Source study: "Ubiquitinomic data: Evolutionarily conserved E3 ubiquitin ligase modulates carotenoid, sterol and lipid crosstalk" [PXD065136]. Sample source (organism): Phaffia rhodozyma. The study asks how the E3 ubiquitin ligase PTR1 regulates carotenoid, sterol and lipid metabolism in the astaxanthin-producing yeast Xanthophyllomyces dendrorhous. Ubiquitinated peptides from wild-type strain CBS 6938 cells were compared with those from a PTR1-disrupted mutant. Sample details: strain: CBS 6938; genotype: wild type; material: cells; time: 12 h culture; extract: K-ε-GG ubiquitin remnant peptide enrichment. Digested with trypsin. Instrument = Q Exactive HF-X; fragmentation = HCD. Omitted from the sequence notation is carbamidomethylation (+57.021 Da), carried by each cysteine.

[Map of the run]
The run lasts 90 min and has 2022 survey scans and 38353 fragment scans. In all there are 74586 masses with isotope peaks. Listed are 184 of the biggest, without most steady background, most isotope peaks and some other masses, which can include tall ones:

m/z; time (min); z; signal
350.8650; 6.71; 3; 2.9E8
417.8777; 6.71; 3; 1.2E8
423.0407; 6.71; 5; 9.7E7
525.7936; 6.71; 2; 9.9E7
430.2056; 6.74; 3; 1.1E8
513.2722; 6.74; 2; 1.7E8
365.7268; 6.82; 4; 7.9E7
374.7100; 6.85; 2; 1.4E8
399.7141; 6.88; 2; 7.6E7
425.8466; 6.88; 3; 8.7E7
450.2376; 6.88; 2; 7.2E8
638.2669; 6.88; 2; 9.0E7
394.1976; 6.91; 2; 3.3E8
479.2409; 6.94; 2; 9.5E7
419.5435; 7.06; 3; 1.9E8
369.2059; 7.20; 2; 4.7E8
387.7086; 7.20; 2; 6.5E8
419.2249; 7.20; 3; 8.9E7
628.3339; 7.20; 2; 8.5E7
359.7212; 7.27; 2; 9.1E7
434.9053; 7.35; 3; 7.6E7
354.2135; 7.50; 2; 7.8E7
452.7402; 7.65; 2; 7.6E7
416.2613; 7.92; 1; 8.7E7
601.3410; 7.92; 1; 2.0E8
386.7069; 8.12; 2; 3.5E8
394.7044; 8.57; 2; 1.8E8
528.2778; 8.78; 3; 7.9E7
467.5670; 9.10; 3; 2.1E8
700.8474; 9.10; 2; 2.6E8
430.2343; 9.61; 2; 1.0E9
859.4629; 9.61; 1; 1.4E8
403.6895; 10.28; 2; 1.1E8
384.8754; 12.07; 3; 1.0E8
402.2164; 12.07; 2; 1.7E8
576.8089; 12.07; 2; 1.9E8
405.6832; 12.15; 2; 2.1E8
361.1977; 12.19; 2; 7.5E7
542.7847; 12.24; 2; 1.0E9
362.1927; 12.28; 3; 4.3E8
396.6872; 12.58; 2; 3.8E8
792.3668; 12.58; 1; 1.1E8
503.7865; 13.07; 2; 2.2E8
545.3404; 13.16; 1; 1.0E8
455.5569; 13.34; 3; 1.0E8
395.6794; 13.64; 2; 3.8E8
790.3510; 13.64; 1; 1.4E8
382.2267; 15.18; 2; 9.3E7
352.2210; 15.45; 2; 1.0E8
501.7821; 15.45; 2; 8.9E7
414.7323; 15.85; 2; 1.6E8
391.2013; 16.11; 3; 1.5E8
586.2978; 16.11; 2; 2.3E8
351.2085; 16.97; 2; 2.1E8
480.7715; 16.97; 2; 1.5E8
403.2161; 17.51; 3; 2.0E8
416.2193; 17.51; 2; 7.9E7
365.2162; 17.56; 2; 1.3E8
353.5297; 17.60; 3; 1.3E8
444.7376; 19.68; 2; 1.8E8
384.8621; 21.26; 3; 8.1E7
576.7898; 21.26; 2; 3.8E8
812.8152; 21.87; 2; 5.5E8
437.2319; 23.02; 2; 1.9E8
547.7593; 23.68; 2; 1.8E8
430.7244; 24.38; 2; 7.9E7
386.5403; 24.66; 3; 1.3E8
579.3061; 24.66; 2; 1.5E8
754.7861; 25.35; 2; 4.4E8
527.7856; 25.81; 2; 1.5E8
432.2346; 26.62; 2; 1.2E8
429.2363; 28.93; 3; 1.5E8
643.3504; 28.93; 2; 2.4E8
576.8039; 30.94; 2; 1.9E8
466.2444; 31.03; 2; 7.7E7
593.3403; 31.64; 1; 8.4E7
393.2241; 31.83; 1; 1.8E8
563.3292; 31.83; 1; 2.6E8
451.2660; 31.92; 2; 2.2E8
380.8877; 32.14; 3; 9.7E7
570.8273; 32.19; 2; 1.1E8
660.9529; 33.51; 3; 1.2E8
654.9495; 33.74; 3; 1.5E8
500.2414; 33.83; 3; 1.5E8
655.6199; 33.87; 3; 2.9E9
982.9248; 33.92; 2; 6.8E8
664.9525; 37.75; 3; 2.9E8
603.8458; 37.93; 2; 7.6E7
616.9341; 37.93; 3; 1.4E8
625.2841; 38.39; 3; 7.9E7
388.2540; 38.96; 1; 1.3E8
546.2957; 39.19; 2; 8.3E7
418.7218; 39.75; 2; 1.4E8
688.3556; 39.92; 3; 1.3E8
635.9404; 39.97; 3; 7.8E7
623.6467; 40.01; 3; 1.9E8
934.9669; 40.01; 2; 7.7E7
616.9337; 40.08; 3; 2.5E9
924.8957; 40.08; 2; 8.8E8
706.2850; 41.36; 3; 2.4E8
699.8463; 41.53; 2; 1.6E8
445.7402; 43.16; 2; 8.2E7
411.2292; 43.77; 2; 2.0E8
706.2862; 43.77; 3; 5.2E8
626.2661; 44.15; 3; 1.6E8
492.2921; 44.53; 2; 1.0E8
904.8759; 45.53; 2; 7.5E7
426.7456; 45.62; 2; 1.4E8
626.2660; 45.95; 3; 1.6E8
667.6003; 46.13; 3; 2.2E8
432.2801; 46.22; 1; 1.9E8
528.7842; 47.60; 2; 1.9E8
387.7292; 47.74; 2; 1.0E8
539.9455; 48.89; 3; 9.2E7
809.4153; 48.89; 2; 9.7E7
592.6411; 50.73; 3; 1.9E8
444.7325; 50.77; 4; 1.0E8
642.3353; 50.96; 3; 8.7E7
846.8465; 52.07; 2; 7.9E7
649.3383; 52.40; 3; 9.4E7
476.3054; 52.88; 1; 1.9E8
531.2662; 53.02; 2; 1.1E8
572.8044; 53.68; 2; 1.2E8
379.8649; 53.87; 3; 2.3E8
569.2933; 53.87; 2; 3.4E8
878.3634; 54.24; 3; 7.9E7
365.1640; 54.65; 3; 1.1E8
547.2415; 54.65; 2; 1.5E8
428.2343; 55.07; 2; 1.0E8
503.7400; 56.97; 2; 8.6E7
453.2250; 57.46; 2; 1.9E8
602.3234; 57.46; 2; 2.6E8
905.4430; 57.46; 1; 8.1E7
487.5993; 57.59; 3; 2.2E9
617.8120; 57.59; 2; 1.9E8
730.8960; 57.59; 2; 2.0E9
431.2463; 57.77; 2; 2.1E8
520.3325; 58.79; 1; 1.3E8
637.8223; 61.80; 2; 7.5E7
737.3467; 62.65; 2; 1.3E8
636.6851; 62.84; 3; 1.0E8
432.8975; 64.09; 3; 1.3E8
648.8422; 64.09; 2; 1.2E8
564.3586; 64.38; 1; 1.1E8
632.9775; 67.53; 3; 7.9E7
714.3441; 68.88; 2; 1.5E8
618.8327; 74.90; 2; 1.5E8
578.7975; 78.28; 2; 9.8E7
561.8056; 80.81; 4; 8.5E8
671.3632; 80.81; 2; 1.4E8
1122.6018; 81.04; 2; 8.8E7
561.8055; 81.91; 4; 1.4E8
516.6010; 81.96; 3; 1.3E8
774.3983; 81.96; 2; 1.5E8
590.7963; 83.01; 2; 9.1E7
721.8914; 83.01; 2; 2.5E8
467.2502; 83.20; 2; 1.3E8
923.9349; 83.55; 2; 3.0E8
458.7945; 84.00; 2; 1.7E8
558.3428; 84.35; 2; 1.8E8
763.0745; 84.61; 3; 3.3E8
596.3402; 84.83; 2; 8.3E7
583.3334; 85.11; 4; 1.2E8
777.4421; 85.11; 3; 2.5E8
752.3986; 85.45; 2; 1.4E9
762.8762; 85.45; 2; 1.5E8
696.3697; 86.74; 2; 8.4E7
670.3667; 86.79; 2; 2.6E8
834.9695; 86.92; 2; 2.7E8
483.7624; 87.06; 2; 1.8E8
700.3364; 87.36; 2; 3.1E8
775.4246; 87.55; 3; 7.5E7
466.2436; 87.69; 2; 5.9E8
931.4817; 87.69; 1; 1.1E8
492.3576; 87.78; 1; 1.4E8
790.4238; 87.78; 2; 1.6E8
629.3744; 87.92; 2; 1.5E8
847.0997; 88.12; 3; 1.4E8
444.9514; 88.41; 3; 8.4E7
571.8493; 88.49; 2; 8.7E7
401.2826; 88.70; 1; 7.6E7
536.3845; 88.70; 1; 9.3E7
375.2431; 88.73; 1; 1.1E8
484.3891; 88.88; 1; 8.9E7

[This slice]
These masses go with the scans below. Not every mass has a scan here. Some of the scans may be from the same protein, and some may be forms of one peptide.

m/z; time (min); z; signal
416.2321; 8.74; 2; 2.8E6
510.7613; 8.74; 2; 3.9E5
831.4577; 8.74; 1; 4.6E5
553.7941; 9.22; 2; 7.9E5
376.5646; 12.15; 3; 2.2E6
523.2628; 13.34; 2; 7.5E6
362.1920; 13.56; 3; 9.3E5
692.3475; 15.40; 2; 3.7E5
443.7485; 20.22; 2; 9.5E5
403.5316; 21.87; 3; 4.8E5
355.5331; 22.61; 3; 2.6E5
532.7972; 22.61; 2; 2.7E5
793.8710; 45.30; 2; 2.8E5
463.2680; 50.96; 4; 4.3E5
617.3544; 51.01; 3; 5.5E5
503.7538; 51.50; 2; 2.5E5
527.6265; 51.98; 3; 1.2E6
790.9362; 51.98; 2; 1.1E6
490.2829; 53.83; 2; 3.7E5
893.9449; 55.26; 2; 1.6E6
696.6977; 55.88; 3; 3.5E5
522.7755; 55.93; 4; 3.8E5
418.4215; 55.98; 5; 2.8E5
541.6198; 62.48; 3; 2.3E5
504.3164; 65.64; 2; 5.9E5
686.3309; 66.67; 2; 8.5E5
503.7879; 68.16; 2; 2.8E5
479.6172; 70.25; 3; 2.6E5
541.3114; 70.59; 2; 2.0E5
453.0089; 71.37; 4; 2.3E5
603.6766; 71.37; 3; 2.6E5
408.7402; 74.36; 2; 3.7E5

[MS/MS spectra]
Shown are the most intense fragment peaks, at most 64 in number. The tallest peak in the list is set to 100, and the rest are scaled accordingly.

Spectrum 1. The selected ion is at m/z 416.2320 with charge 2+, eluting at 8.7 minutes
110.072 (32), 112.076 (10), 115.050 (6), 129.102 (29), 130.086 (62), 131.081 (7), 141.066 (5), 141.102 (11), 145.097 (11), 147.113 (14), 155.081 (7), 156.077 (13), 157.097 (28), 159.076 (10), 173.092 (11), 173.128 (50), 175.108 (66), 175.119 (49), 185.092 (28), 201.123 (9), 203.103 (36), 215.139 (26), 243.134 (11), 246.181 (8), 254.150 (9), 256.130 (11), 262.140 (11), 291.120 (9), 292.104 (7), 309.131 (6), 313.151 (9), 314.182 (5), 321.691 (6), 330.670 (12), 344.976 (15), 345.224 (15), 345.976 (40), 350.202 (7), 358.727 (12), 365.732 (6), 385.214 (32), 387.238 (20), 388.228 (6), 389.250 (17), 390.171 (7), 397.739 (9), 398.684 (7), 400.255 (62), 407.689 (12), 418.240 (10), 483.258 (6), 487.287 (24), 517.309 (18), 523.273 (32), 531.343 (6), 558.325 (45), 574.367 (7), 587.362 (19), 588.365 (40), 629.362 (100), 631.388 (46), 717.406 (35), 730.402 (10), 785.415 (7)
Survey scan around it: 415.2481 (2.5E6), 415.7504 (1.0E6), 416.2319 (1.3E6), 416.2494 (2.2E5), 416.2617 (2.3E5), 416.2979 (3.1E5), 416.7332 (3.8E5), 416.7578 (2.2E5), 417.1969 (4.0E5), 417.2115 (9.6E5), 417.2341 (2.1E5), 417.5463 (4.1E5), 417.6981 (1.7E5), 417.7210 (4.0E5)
Proposed peptides: {"TTAASPGVK": "99%"}
Source protein: Dolichyl-diphosphooligosaccharide--protein glycosyltransferase subunit STT3 (A0A0F7SM59, Phaffia rhodozyma)
Peak identities:
ion	m/z
y1-H2O	129.102
y1-NH3	130.086
y1	147.113
a2	175.108
b2-H2O	185.092
b2	203.103
y2	246.181
PGV internal	254.150
b3-H2O	256.130
ASPG internal	313.151
y4	400.255
y5	487.287
y6	558.325
y7	629.362
y8	730.402

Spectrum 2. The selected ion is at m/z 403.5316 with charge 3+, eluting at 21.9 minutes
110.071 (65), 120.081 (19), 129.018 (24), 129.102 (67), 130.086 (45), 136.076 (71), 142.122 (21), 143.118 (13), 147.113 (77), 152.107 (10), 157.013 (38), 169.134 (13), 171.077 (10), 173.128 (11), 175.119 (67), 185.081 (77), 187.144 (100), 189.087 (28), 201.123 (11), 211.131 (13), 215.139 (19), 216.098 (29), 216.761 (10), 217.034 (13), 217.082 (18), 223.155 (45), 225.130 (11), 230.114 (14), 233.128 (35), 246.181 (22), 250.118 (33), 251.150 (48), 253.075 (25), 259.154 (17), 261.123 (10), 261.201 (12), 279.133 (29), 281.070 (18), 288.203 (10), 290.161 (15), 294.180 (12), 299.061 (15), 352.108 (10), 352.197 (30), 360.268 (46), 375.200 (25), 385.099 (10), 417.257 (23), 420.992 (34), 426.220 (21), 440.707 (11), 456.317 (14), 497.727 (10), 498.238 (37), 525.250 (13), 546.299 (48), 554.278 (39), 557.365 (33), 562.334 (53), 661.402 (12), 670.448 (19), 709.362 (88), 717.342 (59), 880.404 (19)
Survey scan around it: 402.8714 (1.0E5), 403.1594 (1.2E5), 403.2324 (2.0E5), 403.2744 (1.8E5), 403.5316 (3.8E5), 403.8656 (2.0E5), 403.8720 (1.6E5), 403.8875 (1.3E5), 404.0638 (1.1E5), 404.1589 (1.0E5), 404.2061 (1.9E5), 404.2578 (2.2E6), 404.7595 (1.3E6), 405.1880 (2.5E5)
Proposed peptides: {"LTNYYQNHR": "99%"}
Source protein: Cell cycle control protein (A0A0F7SSS1, Phaffia rhodozyma)
Peak identities:
ion	m/z
immonium H	110.071
immonium Y	136.076
y1	175.119
a2	187.144
b2	215.139
y3	426.220
y6 2+	440.707
y7 2+	497.727
y4	554.278
y5	717.342
y6	880.404
Likely interfering peptide: HITPLVK [z=2] - y1 147.113, y2 246.181, b2 251.150, b3 352.197, y4 456.317, y5 557.365, b5 562.334, b6 661.402, y6 670.448

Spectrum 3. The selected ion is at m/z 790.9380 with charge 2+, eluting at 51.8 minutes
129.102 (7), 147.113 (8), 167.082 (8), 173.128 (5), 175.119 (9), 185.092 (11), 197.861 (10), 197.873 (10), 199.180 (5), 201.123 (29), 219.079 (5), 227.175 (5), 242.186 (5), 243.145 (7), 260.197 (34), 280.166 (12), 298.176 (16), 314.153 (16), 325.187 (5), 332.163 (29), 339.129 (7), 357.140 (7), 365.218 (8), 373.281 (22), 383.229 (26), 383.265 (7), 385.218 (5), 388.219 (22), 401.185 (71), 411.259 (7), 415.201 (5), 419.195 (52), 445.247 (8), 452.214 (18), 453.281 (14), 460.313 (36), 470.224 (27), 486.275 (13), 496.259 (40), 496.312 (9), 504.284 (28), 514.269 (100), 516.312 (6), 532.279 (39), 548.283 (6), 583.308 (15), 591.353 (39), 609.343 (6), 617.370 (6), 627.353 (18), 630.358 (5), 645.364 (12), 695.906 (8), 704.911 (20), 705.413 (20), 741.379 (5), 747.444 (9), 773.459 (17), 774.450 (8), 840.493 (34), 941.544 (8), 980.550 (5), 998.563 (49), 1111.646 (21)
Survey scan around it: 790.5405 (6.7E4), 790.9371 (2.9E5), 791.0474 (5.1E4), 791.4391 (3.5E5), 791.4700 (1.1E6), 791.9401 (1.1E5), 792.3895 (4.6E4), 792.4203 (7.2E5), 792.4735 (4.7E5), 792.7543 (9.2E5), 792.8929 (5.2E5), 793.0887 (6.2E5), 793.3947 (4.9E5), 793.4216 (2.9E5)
Proposed peptides: {"GDPSLIGTPLNKPGSK": "99%"}
Source protein: Mbf1-domain-containing protein (A0A0F7SQ58, Phaffia rhodozyma)
Peak identities:
ion	m/z
y1-H2O	129.102
y1	147.113
PSL-H2O internal	280.166
PSL internal	298.176
PLN internal	325.187
b4-H2O	339.129
b4	357.140
y4	388.219
PSLI internal	411.259
b5-H2O	452.214
PLNK internal	453.281
b5	470.224
y5	516.312
b6	583.308
y6	630.358
y14-H2O 2+	695.906
y14 2+	704.911
y14 2+ M+1	705.413
b8	741.379
y8	840.493
y9	941.544
y10-H2O	980.550
y10	998.563
y11	1111.646

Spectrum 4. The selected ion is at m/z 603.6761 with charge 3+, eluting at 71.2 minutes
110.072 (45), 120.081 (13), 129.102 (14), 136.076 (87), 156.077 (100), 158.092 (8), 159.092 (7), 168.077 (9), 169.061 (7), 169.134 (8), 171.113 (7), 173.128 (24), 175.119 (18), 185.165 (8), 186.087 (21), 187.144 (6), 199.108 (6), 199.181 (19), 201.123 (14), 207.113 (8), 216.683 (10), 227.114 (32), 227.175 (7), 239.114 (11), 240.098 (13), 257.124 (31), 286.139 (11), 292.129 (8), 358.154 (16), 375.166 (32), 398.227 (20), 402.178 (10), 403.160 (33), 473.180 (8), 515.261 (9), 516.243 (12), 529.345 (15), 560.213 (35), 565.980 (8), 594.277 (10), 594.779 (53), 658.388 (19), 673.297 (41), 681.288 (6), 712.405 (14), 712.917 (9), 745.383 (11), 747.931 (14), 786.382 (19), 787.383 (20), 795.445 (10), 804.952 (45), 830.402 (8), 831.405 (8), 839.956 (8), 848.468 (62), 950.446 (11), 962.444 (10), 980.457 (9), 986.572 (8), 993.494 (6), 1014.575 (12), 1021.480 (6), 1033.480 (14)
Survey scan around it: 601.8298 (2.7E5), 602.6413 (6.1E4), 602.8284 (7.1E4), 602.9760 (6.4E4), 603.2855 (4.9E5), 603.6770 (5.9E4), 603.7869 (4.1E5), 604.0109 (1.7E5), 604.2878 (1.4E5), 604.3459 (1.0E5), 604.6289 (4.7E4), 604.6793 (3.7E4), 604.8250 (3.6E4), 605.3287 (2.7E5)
Proposed peptides: {"LSNAIRPYVHELQLR": "99%"}
Source protein: Uncharacterized protein (A0A0F7SVB6, Phaffia rhodozyma)
Peak identities:
ion	m/z
immonium H	110.072
immonium Y	136.076
y1-NH3	158.092
a2	173.128
y1	175.119
b2	201.123
y6 2+	398.227
y4	529.345
y14 3+	565.980
y5	658.388
y11 2+	712.405
y12 2+	747.931
y6	795.445
y13 2+	804.952
y14-NH3 2+	839.956
y14 2+	848.468
a9	986.572
b9	1014.575

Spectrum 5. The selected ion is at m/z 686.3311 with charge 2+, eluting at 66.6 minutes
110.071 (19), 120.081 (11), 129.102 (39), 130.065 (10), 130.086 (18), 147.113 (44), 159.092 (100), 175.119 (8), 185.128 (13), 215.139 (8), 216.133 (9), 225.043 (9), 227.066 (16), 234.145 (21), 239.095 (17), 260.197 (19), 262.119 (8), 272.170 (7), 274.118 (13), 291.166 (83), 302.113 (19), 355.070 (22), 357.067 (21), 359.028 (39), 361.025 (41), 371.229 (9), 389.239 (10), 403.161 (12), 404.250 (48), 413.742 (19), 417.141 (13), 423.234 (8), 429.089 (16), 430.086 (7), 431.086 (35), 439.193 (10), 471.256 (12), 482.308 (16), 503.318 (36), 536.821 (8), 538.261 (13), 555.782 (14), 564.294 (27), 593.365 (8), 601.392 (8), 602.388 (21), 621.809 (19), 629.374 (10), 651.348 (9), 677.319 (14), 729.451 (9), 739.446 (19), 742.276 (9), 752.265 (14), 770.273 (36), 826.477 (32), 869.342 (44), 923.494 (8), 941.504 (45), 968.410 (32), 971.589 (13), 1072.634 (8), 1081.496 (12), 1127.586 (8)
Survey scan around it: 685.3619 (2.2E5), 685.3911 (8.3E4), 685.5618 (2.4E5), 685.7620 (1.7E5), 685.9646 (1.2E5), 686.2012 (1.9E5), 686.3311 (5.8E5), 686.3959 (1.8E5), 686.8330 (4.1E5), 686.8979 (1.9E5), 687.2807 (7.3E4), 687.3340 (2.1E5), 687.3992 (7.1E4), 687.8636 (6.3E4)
Proposed peptides: {"[+42.0106]-SDWDSHVVIGSK": "99%"}
Source protein: Mbf1-domain-containing protein (A0A0F7SQ58, Phaffia rhodozyma)
Peak identities:
ion	m/z
immonium H	110.071
y1-H2O	129.102
y1-NH3	130.086
y1	147.113
immonium W	159.092
y2-H2O	216.133
b2-H2O	227.066
y2	234.145
DW-CO internal	274.118
y3	291.166
DW internal	302.113
a3	403.161
y4	404.250
y8 2+	413.742
DWD internal	417.141
SHVV internal	423.234
DSHV internal	439.193
y9 2+	471.256
y5	503.318
y10-NH3 2+	555.782
y10 2+	564.294
y6	602.388
y11 2+	621.809
p-H2O 2+	677.319
y7	739.446
a6	742.276
b6-H2O	752.265
b6	770.273
y8	826.477
b7	869.342
y9-H2O	923.494
y9	941.504
b8	968.410
b9	1081.496
y10	1127.586

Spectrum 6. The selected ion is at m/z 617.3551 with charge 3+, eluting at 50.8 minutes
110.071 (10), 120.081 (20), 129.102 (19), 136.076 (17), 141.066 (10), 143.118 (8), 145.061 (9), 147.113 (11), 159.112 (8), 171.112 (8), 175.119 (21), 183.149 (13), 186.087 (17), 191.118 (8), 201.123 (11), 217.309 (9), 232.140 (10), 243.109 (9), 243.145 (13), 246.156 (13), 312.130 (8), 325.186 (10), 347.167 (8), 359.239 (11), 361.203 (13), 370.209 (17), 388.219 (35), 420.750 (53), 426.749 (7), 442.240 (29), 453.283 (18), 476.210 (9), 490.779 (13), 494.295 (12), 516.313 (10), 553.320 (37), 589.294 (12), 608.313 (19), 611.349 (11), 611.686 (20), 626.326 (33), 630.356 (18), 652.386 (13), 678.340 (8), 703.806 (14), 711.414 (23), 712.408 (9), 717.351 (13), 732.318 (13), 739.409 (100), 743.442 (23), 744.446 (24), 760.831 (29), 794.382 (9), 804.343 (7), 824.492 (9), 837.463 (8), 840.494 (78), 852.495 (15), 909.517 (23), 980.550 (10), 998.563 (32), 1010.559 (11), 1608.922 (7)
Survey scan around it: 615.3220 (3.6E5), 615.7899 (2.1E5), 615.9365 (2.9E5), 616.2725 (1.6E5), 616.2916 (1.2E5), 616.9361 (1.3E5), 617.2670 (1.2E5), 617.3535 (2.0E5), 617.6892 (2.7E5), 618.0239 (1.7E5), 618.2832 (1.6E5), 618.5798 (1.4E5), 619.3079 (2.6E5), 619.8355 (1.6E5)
Relative to scan 3, this peptide measures about 269.18 Da heavier. Shared peaks include scan 3's y1, y4, y5, y6, y8 and y10. Shifted by that mass: that scan's b4 to 626.326 (b6 here), b5 to 739.409 (b7 here), b6 to 852.495 (b8 here), b8 to 1010.559 (b10 here).
Proposed peptides: {"LRGDPSLIGTPLNKPGSK": "99%"}
Source protein: Mbf1-domain-containing protein (A0A0F7SQ58, Phaffia rhodozyma)
Peak identities:
ion	m/z
y1-H2O	129.102
IG-CO internal	143.118
GS internal	145.061
y1	147.113
IG internal	171.112
SL internal	201.123
NK internal	243.145
PLN internal	325.186
b7-H2O 2+	361.203
b7 2+	370.209
y4	388.219
y8 2+	420.750
b8 2+	426.749
b4	442.240
PLNK internal	453.283
y10-H2O 2+	490.779
y5	516.313
b6-H2O	608.313
p-H2O 3+	611.349
p-H2O 3+ M+1	611.686
b6	626.326
y6	630.356
a7	711.414
b7	739.409
y7	743.442
y8	840.494
b8	852.495
b9	909.517
y10-H2O	980.550
y10	998.563
b10	1010.559

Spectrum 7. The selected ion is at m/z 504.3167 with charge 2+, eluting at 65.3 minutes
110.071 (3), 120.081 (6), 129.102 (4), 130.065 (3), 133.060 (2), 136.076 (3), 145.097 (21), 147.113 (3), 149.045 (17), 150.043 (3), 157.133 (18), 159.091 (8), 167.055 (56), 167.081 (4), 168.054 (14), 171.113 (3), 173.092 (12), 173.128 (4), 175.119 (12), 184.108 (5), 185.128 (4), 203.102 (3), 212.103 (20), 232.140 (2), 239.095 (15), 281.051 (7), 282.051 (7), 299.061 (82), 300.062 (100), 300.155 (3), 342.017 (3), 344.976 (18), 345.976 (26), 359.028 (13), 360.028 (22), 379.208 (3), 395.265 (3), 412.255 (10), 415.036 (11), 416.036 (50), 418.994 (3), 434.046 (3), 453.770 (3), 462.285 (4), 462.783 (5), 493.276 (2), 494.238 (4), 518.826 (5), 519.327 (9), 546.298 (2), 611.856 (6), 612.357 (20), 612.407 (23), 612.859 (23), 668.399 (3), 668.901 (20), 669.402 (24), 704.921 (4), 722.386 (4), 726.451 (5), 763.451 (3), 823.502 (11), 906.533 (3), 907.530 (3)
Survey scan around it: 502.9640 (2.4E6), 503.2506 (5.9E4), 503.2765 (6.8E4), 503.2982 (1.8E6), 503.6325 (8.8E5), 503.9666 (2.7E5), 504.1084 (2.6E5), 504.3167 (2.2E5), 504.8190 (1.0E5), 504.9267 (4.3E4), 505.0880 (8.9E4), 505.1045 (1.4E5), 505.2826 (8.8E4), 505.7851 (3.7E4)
Proposed peptides: {"AIPNPALLAK": "90%"}
Source protein: Mbf1-domain-containing protein (A0A0F7SQ58, Phaffia rhodozyma)
Peak identities:
ion	m/z
y1-H2O	129.102
y1	147.113
a2	157.133
b2	185.128
y8 2+	412.255
b5	493.276
b6-H2O	546.298
y6	612.407
y7	726.451
y8	823.502

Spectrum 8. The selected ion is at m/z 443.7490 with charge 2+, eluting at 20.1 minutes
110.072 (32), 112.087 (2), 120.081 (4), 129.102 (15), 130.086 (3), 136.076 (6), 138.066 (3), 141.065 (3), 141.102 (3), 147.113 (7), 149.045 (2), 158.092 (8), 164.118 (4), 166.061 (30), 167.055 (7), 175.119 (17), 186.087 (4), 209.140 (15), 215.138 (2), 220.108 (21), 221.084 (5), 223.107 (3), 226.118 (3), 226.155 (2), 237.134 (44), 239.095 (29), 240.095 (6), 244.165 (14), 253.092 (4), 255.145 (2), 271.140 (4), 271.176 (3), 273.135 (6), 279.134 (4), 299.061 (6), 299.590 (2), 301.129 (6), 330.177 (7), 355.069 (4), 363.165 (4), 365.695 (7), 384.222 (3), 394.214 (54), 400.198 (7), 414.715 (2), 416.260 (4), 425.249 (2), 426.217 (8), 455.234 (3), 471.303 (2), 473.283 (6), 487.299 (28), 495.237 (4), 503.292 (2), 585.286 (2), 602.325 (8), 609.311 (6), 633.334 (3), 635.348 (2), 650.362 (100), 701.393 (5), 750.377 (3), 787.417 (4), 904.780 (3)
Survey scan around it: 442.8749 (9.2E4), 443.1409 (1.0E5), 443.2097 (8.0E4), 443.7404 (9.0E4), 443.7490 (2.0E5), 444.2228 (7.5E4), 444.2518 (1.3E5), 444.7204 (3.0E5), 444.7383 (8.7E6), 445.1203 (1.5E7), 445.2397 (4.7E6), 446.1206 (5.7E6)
Proposed peptides: {"VHYAQLR": "99%"}
Source protein: Uncharacterized protein (A0A0F7SVB6, Phaffia rhodozyma)
Peak identities:
ion	m/z
immonium H	110.072
immonium R-NH3	112.087
immonium Y	136.076
y1-NH3	158.092
y1	175.119
a2	209.140
b2	237.134
y2-NH3	271.176
HY-CO internal	273.135
HY internal	301.129
YAQ internal	363.165
y6 2+	394.214
b3	400.198
y3	416.260
y4	487.299
y5-NH3	633.334
y5	650.362
y6	787.417

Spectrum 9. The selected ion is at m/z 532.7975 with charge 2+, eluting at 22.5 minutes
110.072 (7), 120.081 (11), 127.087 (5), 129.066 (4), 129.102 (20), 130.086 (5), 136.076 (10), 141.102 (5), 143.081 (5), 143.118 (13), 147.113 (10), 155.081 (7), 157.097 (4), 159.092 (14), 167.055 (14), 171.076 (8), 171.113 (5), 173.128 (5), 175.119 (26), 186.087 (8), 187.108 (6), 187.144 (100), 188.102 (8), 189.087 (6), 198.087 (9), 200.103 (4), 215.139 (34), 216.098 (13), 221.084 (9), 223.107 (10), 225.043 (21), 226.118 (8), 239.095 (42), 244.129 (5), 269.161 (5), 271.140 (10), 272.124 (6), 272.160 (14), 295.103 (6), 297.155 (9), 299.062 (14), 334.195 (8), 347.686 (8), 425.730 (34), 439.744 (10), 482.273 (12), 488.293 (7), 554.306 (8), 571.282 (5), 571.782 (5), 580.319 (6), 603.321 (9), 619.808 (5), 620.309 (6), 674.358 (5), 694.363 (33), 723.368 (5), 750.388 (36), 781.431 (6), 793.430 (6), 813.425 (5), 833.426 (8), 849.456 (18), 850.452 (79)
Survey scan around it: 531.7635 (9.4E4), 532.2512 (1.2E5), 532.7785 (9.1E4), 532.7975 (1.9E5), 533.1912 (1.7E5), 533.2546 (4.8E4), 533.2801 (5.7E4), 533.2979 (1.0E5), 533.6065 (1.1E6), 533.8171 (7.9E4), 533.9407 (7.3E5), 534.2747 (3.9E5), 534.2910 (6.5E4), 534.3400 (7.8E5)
Proposed peptides: {"TLGVNNYKR": "99%"}
Source protein: Uncharacterized protein (A0A0F7SVB6, Phaffia rhodozyma)
Peak identities:
ion	m/z
GV-CO internal	129.102
immonium Y	136.076
LG-CO internal	143.118
GV internal	157.097
LG internal	171.113
y1	175.119
a2	187.144
b2	215.139
GVN internal	271.140
b3	272.160
y5 2+	347.686
y7 2+	425.730
y8 2+	482.273
y4	580.319
y5	694.363
y6	793.430
y7-NH3	833.426
y7	850.452

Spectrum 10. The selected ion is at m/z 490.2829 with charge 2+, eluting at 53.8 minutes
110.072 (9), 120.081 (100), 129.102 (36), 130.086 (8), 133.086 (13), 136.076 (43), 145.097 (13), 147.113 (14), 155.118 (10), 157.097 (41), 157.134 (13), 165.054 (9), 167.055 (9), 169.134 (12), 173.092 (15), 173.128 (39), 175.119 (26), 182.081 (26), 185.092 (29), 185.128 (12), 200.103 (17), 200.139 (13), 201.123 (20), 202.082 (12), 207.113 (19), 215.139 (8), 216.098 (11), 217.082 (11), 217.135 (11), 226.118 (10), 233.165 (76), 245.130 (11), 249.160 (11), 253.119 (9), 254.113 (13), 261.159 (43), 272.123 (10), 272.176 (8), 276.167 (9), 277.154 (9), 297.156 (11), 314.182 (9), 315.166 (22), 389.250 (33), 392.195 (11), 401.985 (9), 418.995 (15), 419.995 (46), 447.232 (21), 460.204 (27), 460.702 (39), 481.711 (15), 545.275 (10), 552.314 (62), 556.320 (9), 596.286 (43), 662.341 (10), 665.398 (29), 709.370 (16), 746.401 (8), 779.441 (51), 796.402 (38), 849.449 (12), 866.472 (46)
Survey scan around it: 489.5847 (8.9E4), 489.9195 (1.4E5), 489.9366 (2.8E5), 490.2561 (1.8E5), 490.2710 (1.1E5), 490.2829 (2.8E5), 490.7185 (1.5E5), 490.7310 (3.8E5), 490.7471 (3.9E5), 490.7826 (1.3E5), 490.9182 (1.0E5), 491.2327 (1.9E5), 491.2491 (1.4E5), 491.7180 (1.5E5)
Proposed peptides: {"LSNLYLTR": "99%"}
Source protein: Uncharacterized protein (A0A0F7SVB6, Phaffia rhodozyma)
Peak identities:
ion	m/z
immonium Y	136.076
a2	173.128
y1	175.119
b2	201.123
y2	276.167
b3-H2O	297.156
b3	315.166
y3	389.250
y4	552.314
y5	665.398
y6	779.441
y7-NH3	849.449
y7	866.472
Likely interfering peptide: SPSIGFMNK [z=2] - y1 147.113, b2 185.092, b3 272.123, y3 392.195, y5 596.286, y6 709.370, y7 796.402

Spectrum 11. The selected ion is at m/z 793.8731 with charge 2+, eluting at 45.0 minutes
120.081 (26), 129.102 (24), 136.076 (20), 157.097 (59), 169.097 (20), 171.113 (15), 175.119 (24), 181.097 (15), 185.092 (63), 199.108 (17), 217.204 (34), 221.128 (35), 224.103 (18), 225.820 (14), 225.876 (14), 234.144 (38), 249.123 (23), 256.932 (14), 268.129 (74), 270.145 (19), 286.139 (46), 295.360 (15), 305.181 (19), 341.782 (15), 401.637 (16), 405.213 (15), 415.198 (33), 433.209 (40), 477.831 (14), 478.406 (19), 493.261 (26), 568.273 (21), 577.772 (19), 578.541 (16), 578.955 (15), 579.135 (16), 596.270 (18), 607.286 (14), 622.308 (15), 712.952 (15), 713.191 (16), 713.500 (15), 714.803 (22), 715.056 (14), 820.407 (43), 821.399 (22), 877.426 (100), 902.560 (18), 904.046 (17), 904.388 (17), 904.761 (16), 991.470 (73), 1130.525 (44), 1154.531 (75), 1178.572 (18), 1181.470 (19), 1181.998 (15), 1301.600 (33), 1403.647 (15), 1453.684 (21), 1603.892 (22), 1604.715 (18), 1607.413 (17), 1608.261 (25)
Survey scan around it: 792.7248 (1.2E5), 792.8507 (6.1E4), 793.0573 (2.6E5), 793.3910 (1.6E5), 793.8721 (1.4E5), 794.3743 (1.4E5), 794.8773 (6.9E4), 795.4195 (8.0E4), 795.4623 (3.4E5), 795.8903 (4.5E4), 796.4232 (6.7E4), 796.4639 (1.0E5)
Proposed peptides: {"SPTFYNGPTESTASK": "99%"}
Source protein: Uncharacterized protein (A0A0F7SVB6, Phaffia rhodozyma)
Peak identities:
ion	m/z
immonium F	120.081
y1-H2O	129.102
immonium Y	136.076
a2	157.097
PT-CO internal	171.113
PT-H2O internal	181.097
b2	185.092
PT internal	199.108
TF-CO internal	221.128
y2	234.144
TF internal	249.123
b3-H2O	268.129
b3	286.139
y3	305.181
a4	405.213
b4-H2O	415.198
b4	433.209
y5	493.261
a5	568.273
y11 2+	577.772
b5	596.270
y6	622.308
y8	820.407
y9	877.426
y10	991.470
y11	1154.531
y12	1301.600

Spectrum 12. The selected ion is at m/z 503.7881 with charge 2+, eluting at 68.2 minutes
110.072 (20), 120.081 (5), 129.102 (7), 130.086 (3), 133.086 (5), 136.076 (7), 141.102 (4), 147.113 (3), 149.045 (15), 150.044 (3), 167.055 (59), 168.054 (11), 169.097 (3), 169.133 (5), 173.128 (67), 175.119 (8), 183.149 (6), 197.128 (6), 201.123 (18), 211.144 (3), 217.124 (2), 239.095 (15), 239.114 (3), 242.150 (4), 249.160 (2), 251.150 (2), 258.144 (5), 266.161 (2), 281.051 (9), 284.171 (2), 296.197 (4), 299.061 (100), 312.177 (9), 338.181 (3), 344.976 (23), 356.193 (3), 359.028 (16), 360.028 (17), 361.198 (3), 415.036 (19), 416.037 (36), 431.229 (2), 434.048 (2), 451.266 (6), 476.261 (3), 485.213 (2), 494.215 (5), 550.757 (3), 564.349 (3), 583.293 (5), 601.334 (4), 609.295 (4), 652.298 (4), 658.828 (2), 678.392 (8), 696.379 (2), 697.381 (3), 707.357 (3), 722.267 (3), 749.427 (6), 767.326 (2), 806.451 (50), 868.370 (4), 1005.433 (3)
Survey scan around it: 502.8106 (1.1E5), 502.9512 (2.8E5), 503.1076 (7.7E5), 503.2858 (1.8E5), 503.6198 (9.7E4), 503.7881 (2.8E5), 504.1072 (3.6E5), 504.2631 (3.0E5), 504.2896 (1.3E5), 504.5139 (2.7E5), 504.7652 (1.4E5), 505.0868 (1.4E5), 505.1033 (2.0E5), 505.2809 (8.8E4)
Proposed peptides: {"SLGANLLYR": "99%"}
Source protein: Chromatin modification-related protein EAF3 (A0A0F7SM26, Phaffia rhodozyma)
Peak identities:
ion	m/z
immonium Y	136.076
a2	173.128
y1	175.119
b2	201.123
LGA internal	242.150
b3	258.144
y2	338.181
LGAN internal	356.193
y3	451.266
y4	564.349
y5	678.392
y6	749.427
y7	806.451

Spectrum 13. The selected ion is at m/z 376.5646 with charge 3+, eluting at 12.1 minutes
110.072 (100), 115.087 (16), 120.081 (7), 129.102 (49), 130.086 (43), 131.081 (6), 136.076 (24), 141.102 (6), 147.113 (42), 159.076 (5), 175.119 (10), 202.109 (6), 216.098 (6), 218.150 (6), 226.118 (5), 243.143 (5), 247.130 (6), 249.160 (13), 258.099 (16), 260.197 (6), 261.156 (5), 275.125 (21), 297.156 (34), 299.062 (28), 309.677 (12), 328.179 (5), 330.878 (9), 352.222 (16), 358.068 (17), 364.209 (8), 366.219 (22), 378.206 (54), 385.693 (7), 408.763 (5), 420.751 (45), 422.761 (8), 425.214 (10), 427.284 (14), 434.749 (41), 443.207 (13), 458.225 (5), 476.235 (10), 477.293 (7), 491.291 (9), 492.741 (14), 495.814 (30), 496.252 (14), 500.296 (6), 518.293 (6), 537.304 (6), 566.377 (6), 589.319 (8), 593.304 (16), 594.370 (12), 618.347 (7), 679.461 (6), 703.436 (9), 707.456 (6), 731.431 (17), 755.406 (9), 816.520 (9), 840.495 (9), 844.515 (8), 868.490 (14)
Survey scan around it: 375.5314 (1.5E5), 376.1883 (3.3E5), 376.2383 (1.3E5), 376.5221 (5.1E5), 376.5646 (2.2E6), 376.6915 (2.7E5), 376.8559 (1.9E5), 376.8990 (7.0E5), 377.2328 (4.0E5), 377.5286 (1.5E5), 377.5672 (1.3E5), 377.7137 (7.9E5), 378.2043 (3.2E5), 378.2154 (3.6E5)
Proposed peptides: {"HHVRPQLIK": "99%"}
Source protein: Uncharacterized protein (A0A0F7SVB6, Phaffia rhodozyma)
Peak identities:
ion	m/z
immonium H	110.072
y1-H2O	129.102
y1-NH3	130.086
y1	147.113
a2	247.130
y2	260.197
b2	275.125
y8 3+	330.878
b6 2+	378.206
y7 2+	427.284
b7 2+	434.749
b8 2+	491.291
y8 2+	495.814
b6	755.406
a7	840.495
b7	868.490

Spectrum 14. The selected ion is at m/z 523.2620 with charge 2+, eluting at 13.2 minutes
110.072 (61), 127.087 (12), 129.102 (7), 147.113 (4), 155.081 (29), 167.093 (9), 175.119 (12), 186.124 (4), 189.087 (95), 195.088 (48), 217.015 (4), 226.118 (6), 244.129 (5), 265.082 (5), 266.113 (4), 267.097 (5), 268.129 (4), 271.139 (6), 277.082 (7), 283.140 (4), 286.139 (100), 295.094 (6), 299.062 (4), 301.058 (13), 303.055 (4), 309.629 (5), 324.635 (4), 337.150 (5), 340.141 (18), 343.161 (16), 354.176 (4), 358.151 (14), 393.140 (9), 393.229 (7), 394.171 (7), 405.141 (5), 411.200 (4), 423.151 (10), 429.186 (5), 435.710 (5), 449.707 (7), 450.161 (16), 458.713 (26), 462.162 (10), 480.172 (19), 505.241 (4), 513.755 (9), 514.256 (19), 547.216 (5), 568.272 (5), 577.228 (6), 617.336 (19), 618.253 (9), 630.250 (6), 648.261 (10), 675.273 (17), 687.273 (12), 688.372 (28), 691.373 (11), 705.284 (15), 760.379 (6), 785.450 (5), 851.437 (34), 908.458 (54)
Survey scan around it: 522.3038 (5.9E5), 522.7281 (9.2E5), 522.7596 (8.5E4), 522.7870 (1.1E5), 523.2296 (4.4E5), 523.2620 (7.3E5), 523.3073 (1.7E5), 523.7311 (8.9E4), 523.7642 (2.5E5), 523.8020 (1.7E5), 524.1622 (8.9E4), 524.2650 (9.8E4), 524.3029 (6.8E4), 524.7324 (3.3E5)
Proposed peptides: {"HGYAGGVASAR": "99%"}
Source protein: Uncharacterized protein (A0A0F7SVB6, Phaffia rhodozyma)
Peak identities:
ion	m/z
immonium H	110.072
a2	167.093
y1	175.119
b2	195.088
b3-H2O	340.141
b3	358.151
b4	429.186
p-H2O 2+	514.256
y7	617.336
y8	688.372
y9	851.437
y10	908.458

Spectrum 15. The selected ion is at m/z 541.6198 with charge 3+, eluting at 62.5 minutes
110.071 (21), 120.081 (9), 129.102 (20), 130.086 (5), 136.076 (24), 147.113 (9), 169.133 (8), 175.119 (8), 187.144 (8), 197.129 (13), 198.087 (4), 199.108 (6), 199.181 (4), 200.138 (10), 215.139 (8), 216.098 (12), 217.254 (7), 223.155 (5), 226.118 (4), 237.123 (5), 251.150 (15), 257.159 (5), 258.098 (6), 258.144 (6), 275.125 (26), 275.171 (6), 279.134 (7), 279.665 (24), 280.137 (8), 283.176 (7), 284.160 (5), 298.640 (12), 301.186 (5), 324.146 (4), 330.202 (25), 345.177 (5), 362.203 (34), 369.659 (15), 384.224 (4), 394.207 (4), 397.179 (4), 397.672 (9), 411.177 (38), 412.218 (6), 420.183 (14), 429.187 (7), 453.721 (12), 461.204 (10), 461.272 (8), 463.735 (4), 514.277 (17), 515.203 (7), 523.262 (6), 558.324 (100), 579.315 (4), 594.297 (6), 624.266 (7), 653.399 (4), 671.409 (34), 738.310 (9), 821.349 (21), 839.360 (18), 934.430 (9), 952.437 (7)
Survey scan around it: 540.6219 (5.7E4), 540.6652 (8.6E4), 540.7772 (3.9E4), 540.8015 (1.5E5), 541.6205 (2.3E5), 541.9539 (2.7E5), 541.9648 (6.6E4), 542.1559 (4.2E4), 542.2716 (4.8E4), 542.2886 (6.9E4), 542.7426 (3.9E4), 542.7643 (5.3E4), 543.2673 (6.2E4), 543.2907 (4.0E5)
Proposed peptides: {"HHWYNTIIPVSQK": "99%"}
Source protein: Uncharacterized protein (A0A0F7SVB6, Phaffia rhodozyma)
Peak identities:
ion	m/z
immonium H	110.071
y1-H2O	129.102
y1-NH3	130.086
immonium Y	136.076
y1	147.113
PV-CO internal	169.133
TI-CO internal	187.144
PV internal	197.129
NT-H2O internal	198.087
TI internal	215.139
NT internal	216.098
y2-H2O	257.159
y2-NH3	258.144
b2	275.125
y2	275.171
y5 2+	279.665
PVS internal	284.160
HW internal	324.146
y3-NH3	345.177
y3	362.203
b5 2+	369.659
b6-H2O 2+	411.177
PVSQ internal	412.218
b6 2+	420.183
b3	461.204
y4	461.272
y5	558.324
b4	624.266
y6-H2O	653.399
y6	671.409
b5	738.310
b6-H2O	821.349
b6	839.360
b7-H2O	934.430
b7	952.437

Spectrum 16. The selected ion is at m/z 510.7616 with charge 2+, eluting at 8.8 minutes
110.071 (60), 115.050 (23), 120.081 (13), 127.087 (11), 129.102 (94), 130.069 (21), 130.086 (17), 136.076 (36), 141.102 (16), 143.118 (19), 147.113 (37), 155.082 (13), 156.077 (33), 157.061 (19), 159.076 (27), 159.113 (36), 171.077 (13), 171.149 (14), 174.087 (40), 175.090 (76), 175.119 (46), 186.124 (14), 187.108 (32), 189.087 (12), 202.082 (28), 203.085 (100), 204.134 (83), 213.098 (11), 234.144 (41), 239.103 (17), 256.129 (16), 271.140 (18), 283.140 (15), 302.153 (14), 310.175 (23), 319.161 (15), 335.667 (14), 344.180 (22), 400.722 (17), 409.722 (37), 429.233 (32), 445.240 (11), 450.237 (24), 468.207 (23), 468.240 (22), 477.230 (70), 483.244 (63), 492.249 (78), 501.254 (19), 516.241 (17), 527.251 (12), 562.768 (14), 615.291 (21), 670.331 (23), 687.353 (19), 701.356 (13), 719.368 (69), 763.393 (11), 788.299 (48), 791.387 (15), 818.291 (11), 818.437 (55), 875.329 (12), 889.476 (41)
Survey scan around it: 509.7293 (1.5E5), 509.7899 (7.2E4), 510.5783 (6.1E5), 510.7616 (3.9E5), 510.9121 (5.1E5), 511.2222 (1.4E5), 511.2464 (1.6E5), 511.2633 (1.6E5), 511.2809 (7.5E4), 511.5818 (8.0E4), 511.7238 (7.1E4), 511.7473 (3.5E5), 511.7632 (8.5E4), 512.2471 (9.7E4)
Proposed peptides: {"MAVK[+114.0429]SADGK": "99%"}
Source protein: Mbf1-domain-containing protein (A0A0F7SQ58, Phaffia rhodozyma)
Peak identities:
ion	m/z
y1-H2O	129.102
y1-NH3	130.086
y1	147.113
a2	175.090
y2-H2O	186.124
y2-NH3	187.108
b2	203.085
y2	204.134
b3	302.153
y3	319.161
y7 2+	409.722
y8 2+	445.240
y5	477.230
K[+114.0429]SAD internal	516.241
y6-H2O	701.356
y6	719.368
y7	818.437
y8	889.476

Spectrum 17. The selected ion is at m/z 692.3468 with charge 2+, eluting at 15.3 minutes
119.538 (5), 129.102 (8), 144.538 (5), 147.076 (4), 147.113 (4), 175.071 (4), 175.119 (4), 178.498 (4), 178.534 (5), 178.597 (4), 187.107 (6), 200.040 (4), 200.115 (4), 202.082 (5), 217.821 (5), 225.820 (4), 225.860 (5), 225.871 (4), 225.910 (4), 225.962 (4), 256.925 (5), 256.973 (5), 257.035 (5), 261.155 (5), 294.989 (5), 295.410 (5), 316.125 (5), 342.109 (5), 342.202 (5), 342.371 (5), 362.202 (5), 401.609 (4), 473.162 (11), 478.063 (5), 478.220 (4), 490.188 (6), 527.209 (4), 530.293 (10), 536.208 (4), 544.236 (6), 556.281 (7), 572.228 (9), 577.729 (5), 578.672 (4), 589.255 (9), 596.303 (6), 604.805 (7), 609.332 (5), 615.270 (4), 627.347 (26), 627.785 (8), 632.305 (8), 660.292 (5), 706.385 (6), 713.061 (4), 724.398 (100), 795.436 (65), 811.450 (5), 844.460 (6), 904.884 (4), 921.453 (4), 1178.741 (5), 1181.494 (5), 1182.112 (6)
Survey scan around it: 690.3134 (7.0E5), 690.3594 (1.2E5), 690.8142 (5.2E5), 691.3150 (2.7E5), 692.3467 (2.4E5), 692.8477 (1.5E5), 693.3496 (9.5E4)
Proposed peptides: {"SSSNNVAPPPATNK": "99%"}
Source protein: Uncharacterized protein (A0A0F7SVB6, Phaffia rhodozyma)
Peak identities:
ion	m/z
y1-H2O	129.102
a2	147.076
y1	147.113
b2	175.071
SN internal	202.082
y2	261.155
SNN internal	316.125
y3	362.202
b5-NH3	473.162
b5	490.188
y5	530.293
b6-NH3	572.228
b6	589.255
y12-H2O 2+	596.303
y6-H2O	609.332
y6	627.347
b7	660.292
y7-H2O	706.385
y7	724.398
y8	795.436

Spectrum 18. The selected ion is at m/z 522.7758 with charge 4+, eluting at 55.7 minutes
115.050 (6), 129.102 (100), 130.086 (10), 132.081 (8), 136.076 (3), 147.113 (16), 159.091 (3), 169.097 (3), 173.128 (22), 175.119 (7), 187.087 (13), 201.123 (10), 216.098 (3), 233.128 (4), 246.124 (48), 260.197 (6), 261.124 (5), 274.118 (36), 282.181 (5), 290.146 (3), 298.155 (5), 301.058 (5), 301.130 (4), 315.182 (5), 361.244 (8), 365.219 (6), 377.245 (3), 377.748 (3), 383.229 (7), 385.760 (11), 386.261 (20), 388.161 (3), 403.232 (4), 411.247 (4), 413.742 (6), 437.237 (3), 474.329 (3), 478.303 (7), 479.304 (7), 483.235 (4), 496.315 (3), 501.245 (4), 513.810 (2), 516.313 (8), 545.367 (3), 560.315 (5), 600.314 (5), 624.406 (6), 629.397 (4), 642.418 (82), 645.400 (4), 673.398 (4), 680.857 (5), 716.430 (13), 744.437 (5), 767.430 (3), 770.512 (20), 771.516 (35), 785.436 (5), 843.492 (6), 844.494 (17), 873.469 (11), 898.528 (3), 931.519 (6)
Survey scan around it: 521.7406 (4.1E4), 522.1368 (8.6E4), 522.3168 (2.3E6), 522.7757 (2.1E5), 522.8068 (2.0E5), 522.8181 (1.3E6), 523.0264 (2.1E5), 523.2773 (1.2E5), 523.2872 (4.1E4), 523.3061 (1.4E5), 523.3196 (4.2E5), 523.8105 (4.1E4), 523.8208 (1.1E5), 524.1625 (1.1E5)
Proposed peptides: {"YHSIVQPYVQPHLDHVR": "90%"}
Source protein: Uncharacterized protein (A0A0F7SVB6, Phaffia rhodozyma)
Peak identities:
ion	m/z
immonium Y	136.076
y1	175.119
b2	301.130
b3	388.161
y3	411.247
y7 2+	437.237
b4-H2O	483.235
b4	501.245
b5	600.314
y11 2+	680.857
y7	873.469
Likely interfering peptide: SWKPAITIK [z=2] - y1 147.113, y2 260.197, b2 274.118, y3 361.244, y4 474.329, y5 545.367, y6 642.418, y7 770.512

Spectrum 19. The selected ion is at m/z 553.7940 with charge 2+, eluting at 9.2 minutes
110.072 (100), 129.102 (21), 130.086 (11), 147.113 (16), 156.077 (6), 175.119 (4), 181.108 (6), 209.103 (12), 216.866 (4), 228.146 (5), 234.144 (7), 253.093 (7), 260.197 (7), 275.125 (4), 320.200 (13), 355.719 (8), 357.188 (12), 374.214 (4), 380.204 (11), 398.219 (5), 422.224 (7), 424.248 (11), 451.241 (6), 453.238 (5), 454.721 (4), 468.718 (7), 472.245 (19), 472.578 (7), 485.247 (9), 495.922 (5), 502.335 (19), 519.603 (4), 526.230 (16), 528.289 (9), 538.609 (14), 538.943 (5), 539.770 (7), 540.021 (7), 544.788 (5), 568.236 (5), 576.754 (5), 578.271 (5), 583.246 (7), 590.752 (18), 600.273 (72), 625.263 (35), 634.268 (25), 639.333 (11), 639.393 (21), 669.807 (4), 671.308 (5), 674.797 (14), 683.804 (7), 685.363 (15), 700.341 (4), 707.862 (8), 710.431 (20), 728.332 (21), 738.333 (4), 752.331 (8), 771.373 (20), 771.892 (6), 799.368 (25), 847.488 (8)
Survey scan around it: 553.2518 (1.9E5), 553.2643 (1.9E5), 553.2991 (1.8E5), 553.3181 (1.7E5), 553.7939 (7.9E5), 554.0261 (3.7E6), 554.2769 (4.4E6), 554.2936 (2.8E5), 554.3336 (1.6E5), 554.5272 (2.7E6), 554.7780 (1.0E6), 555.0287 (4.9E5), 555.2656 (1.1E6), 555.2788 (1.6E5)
Proposed peptides: {"RSGVAVDTSSK": "90%"}
Source protein: Mbf1-domain-containing protein (A0A0F7SQ58, Phaffia rhodozyma)
Peak identities:
ion	m/z
y1-H2O	129.102
y1-NH3	130.086
y1	147.113
y2	234.144
y4	422.224
p-H2O 2+	544.788
b7	685.363

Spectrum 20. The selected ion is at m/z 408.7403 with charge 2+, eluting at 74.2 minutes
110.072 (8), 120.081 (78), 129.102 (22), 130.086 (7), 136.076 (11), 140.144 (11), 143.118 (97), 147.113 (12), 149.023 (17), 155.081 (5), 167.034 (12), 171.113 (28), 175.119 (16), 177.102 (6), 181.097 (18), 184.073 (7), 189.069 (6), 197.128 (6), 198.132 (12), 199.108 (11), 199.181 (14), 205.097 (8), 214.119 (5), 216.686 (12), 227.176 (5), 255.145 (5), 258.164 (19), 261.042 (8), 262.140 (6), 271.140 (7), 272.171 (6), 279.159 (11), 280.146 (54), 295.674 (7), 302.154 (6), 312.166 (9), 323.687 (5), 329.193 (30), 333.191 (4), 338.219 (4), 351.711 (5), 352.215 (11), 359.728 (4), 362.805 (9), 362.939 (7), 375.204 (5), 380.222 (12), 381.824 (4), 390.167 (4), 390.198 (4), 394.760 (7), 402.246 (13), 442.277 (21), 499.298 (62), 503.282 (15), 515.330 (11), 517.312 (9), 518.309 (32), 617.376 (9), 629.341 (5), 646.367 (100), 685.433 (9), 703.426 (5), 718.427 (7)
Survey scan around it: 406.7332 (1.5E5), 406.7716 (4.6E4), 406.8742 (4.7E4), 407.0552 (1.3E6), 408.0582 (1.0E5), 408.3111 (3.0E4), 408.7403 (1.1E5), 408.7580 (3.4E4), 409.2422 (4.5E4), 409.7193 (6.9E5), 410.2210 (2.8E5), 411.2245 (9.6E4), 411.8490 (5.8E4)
Proposed peptides: {"GIFGLGPR": "99%"}
Source protein: Dolichyl-diphosphooligosaccharide--protein glycosyltransferase subunit STT3 (A0A0F7SM59, Phaffia rhodozyma)
Peak identities:
ion	m/z
immonium F	120.081
a2	143.118
GP internal	155.081
b2	171.113
y1	175.119
FG-CO internal	177.102
FG internal	205.097
y2-NH3	255.145
y2	272.171
y3-NH3	312.166
y6 2+	323.687
y3	329.193
b4	375.204
y4	442.277
y5	499.298
y6-NH3	629.341
y6	646.367

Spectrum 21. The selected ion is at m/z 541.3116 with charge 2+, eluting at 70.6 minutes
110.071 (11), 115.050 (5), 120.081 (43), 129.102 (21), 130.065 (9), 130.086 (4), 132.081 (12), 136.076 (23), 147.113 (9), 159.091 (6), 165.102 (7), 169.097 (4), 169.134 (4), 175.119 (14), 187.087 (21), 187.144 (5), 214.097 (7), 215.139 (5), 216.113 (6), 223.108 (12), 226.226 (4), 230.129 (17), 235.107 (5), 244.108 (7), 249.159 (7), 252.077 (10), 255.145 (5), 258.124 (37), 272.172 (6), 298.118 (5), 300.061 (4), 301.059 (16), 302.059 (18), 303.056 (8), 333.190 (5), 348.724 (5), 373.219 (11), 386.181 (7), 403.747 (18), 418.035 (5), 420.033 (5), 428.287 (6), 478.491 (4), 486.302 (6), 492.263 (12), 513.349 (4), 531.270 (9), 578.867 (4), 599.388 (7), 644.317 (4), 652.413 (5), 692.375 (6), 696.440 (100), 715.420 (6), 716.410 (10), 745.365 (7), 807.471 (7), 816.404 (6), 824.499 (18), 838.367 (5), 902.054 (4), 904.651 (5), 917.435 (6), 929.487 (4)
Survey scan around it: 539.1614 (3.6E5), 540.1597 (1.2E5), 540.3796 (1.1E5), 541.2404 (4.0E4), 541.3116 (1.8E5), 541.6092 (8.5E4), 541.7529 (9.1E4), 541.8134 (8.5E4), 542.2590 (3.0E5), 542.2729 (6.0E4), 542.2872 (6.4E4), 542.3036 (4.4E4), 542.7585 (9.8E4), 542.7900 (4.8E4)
Proposed peptides: {"AWQPILTPR": "99%"}
Source protein: Cell cycle control protein (A0A0F7SSS1, Phaffia rhodozyma)
Peak identities:
ion	m/z
immonium W	159.091
y1	175.119
a2	230.129
y2-NH3	255.145
b2	258.124
y2	272.172
y6 2+	348.724
y3	373.219
b3	386.181
y7-H2O 2+	403.747
y4	486.302
y5	599.388
b6-NH3	692.375
y6	696.440
y7-NH3	807.471
y7	824.499

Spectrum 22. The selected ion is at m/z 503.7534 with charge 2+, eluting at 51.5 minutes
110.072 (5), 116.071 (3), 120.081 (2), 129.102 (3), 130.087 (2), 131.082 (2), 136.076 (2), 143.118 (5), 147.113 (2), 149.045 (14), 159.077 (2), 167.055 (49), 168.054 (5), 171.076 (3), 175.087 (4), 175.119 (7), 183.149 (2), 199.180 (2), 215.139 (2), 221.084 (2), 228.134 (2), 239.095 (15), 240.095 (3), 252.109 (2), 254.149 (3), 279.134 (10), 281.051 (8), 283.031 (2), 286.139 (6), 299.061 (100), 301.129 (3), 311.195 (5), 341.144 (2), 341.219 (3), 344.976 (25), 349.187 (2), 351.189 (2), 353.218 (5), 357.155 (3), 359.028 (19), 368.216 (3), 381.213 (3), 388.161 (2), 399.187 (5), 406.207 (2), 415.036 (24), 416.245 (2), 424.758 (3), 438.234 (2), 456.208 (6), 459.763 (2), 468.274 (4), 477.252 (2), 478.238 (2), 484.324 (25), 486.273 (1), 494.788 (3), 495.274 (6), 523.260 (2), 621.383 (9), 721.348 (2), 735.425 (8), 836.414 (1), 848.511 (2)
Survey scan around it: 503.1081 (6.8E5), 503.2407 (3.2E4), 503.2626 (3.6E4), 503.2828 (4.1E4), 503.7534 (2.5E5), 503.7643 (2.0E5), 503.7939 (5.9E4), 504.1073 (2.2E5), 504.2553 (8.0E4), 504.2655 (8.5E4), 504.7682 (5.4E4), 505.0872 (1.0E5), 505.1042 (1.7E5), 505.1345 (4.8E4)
Proposed peptides: no peptide assigned

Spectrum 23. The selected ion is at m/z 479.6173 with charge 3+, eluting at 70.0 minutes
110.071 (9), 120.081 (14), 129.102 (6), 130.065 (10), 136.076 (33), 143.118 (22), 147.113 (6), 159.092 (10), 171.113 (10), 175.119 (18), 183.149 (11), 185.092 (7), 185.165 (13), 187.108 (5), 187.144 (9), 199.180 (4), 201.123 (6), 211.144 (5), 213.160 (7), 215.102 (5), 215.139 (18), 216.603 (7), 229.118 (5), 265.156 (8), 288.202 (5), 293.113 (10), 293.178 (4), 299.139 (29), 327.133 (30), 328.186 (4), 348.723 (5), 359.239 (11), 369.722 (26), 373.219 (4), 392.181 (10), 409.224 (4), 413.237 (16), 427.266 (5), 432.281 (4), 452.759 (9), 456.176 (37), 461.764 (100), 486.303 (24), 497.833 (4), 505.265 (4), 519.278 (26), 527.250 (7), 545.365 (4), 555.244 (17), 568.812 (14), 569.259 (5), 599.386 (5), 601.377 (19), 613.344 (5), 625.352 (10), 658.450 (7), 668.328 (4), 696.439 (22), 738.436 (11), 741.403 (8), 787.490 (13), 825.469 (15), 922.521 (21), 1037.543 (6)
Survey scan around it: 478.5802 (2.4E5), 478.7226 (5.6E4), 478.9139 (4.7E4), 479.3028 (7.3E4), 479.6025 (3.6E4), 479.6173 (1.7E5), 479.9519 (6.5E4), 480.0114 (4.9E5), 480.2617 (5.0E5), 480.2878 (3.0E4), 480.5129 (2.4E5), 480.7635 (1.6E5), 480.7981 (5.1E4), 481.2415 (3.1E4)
Against scan 21, the neutral mass is about 355.22 Da heavier. Recurring here: scan 21's y1, y3, y4, y5, y6 and y6 2+. Moved by the same mass: scan 21's b2 to 613.344 (b4 here), b3 to 741.403 (b5 here).
Proposed peptides: {"LK[+114.0429]AWQPILTPR": "90%"}
Source protein: Cell cycle control protein (A0A0F7SSS1, Phaffia rhodozyma)
Peak identities:
ion	m/z
immonium W	159.092
y1	175.119
y6 2+	348.723
y3	373.219
b3	427.266
y4	486.303
y5	599.386
b4	613.344
y6	696.439
b5	741.403
Likely interfering peptide: AVEIITALK [z=2] - y1 147.113, b2 171.113, b4 413.237, y4 432.281, y5 545.365, y6 658.450, y7 787.490

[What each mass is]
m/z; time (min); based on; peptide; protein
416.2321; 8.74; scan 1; TTAASPGVK; Dolichyl-diphosphooligosaccharide--protein glycosyltransferase subunit STT3 (A0A0F7SM59)
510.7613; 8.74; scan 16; MAVK[+114.0429]SADGK; Mbf1-domain-containing protein (A0A0F7SQ58)
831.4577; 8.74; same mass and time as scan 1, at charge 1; TTAASPGVK; Dolichyl-diphosphooligosaccharide--protein glycosyltransferase subunit STT3 (A0A0F7SM59)
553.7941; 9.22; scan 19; RSGVAVDTSSK; Mbf1-domain-containing protein (A0A0F7SQ58)
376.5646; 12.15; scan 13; HHVRPQLIK; Uncharacterized protein (A0A0F7SVB6)
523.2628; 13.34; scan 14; HGYAGGVASAR; Uncharacterized protein (A0A0F7SVB6)
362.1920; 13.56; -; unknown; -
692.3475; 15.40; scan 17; SSSNNVAPPPATNK; Uncharacterized protein (A0A0F7SVB6)
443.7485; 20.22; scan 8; VHYAQLR; Uncharacterized protein (A0A0F7SVB6)
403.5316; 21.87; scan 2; LTNYYQNHR; Cell cycle control protein (A0A0F7SSS1)
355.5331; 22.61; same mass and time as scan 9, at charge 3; TLGVNNYKR; Uncharacterized protein (A0A0F7SVB6)
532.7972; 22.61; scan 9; TLGVNNYKR; Uncharacterized protein (A0A0F7SVB6)
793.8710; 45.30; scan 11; SPTFYNGPTESTASK; Uncharacterized protein (A0A0F7SVB6)
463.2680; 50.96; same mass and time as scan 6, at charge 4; LRGDPSLIGTPLNKPGSK; Mbf1-domain-containing protein (A0A0F7SQ58)
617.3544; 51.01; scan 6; LRGDPSLIGTPLNKPGSK; Mbf1-domain-containing protein (A0A0F7SQ58)
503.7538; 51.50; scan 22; unknown; -
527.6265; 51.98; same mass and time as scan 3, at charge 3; GDPSLIGTPLNKPGSK; Mbf1-domain-containing protein (A0A0F7SQ58)
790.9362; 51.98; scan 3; GDPSLIGTPLNKPGSK; Mbf1-domain-containing protein (A0A0F7SQ58)
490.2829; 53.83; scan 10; LSNLYLTR; Uncharacterized protein (A0A0F7SVB6)
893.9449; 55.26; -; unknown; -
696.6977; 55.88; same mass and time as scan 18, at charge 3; YHSIVQPYVQPHLDHVR; Uncharacterized protein (A0A0F7SVB6)
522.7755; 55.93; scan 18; YHSIVQPYVQPHLDHVR; Uncharacterized protein (A0A0F7SVB6)
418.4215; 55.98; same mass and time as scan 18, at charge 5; YHSIVQPYVQPHLDHVR; Uncharacterized protein (A0A0F7SVB6)
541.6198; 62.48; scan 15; HHWYNTIIPVSQK; Uncharacterized protein (A0A0F7SVB6)
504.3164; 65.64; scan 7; AIPNPALLAK; Mbf1-domain-containing protein (A0A0F7SQ58)
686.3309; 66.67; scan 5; [+42.0106]-SDWDSHVVIGSK; Mbf1-domain-containing protein (A0A0F7SQ58)
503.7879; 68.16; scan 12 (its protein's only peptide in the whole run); SLGANLLYR; Chromatin modification-related protein EAF3 (A0A0F7SM26) (rests on one peptide)
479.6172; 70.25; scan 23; LK[+114.0429]AWQPILTPR; Cell cycle control protein (A0A0F7SSS1)
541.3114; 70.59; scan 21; AWQPILTPR; Cell cycle control protein (A0A0F7SSS1)
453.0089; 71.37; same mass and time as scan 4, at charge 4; LSNAIRPYVHELQLR; Uncharacterized protein (A0A0F7SVB6)
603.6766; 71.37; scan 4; LSNAIRPYVHELQLR; Uncharacterized protein (A0A0F7SVB6)
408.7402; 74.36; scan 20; GIFGLGPR; Dolichyl-diphosphooligosaccharide--protein glycosyltransferase subunit STT3 (A0A0F7SM59)

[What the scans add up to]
- Scans 1 and 20: 2 peptides of Dolichyl-diphosphooligosaccharide--protein glycosyltransferase subunit STT3 (A0A0F7SM59, Phaffia rhodozyma). These scans cover residues 493-500 and 757-765 of its 773 residues.
- Scans 2, 21 and 23: 3 peptides of Cell cycle control protein (A0A0F7SSS1, Phaffia rhodozyma). These scans cover residues 39-49 and 155-163 of its 385 residues.
- Scans 3, 5, 6, 7, 16 and 19: 6 peptides of Mbf1-domain-containing protein (A0A0F7SQ58, Phaffia rhodozyma). These scans cover residues 2-13, 31-41, 84-92, 118-127 and 136-153 of its 154 residues.
- Scans 4, 8, 9, 10, 11, 13, 14, 15, 17 and 18: 10 peptides of Uncharacterized protein (A0A0F7SVB6, Phaffia rhodozyma). These scans cover residues 13-26, 45-59, 130-146, 191-199, 205-226, 286-298, 306-316 and 324-340 of its 940 residues.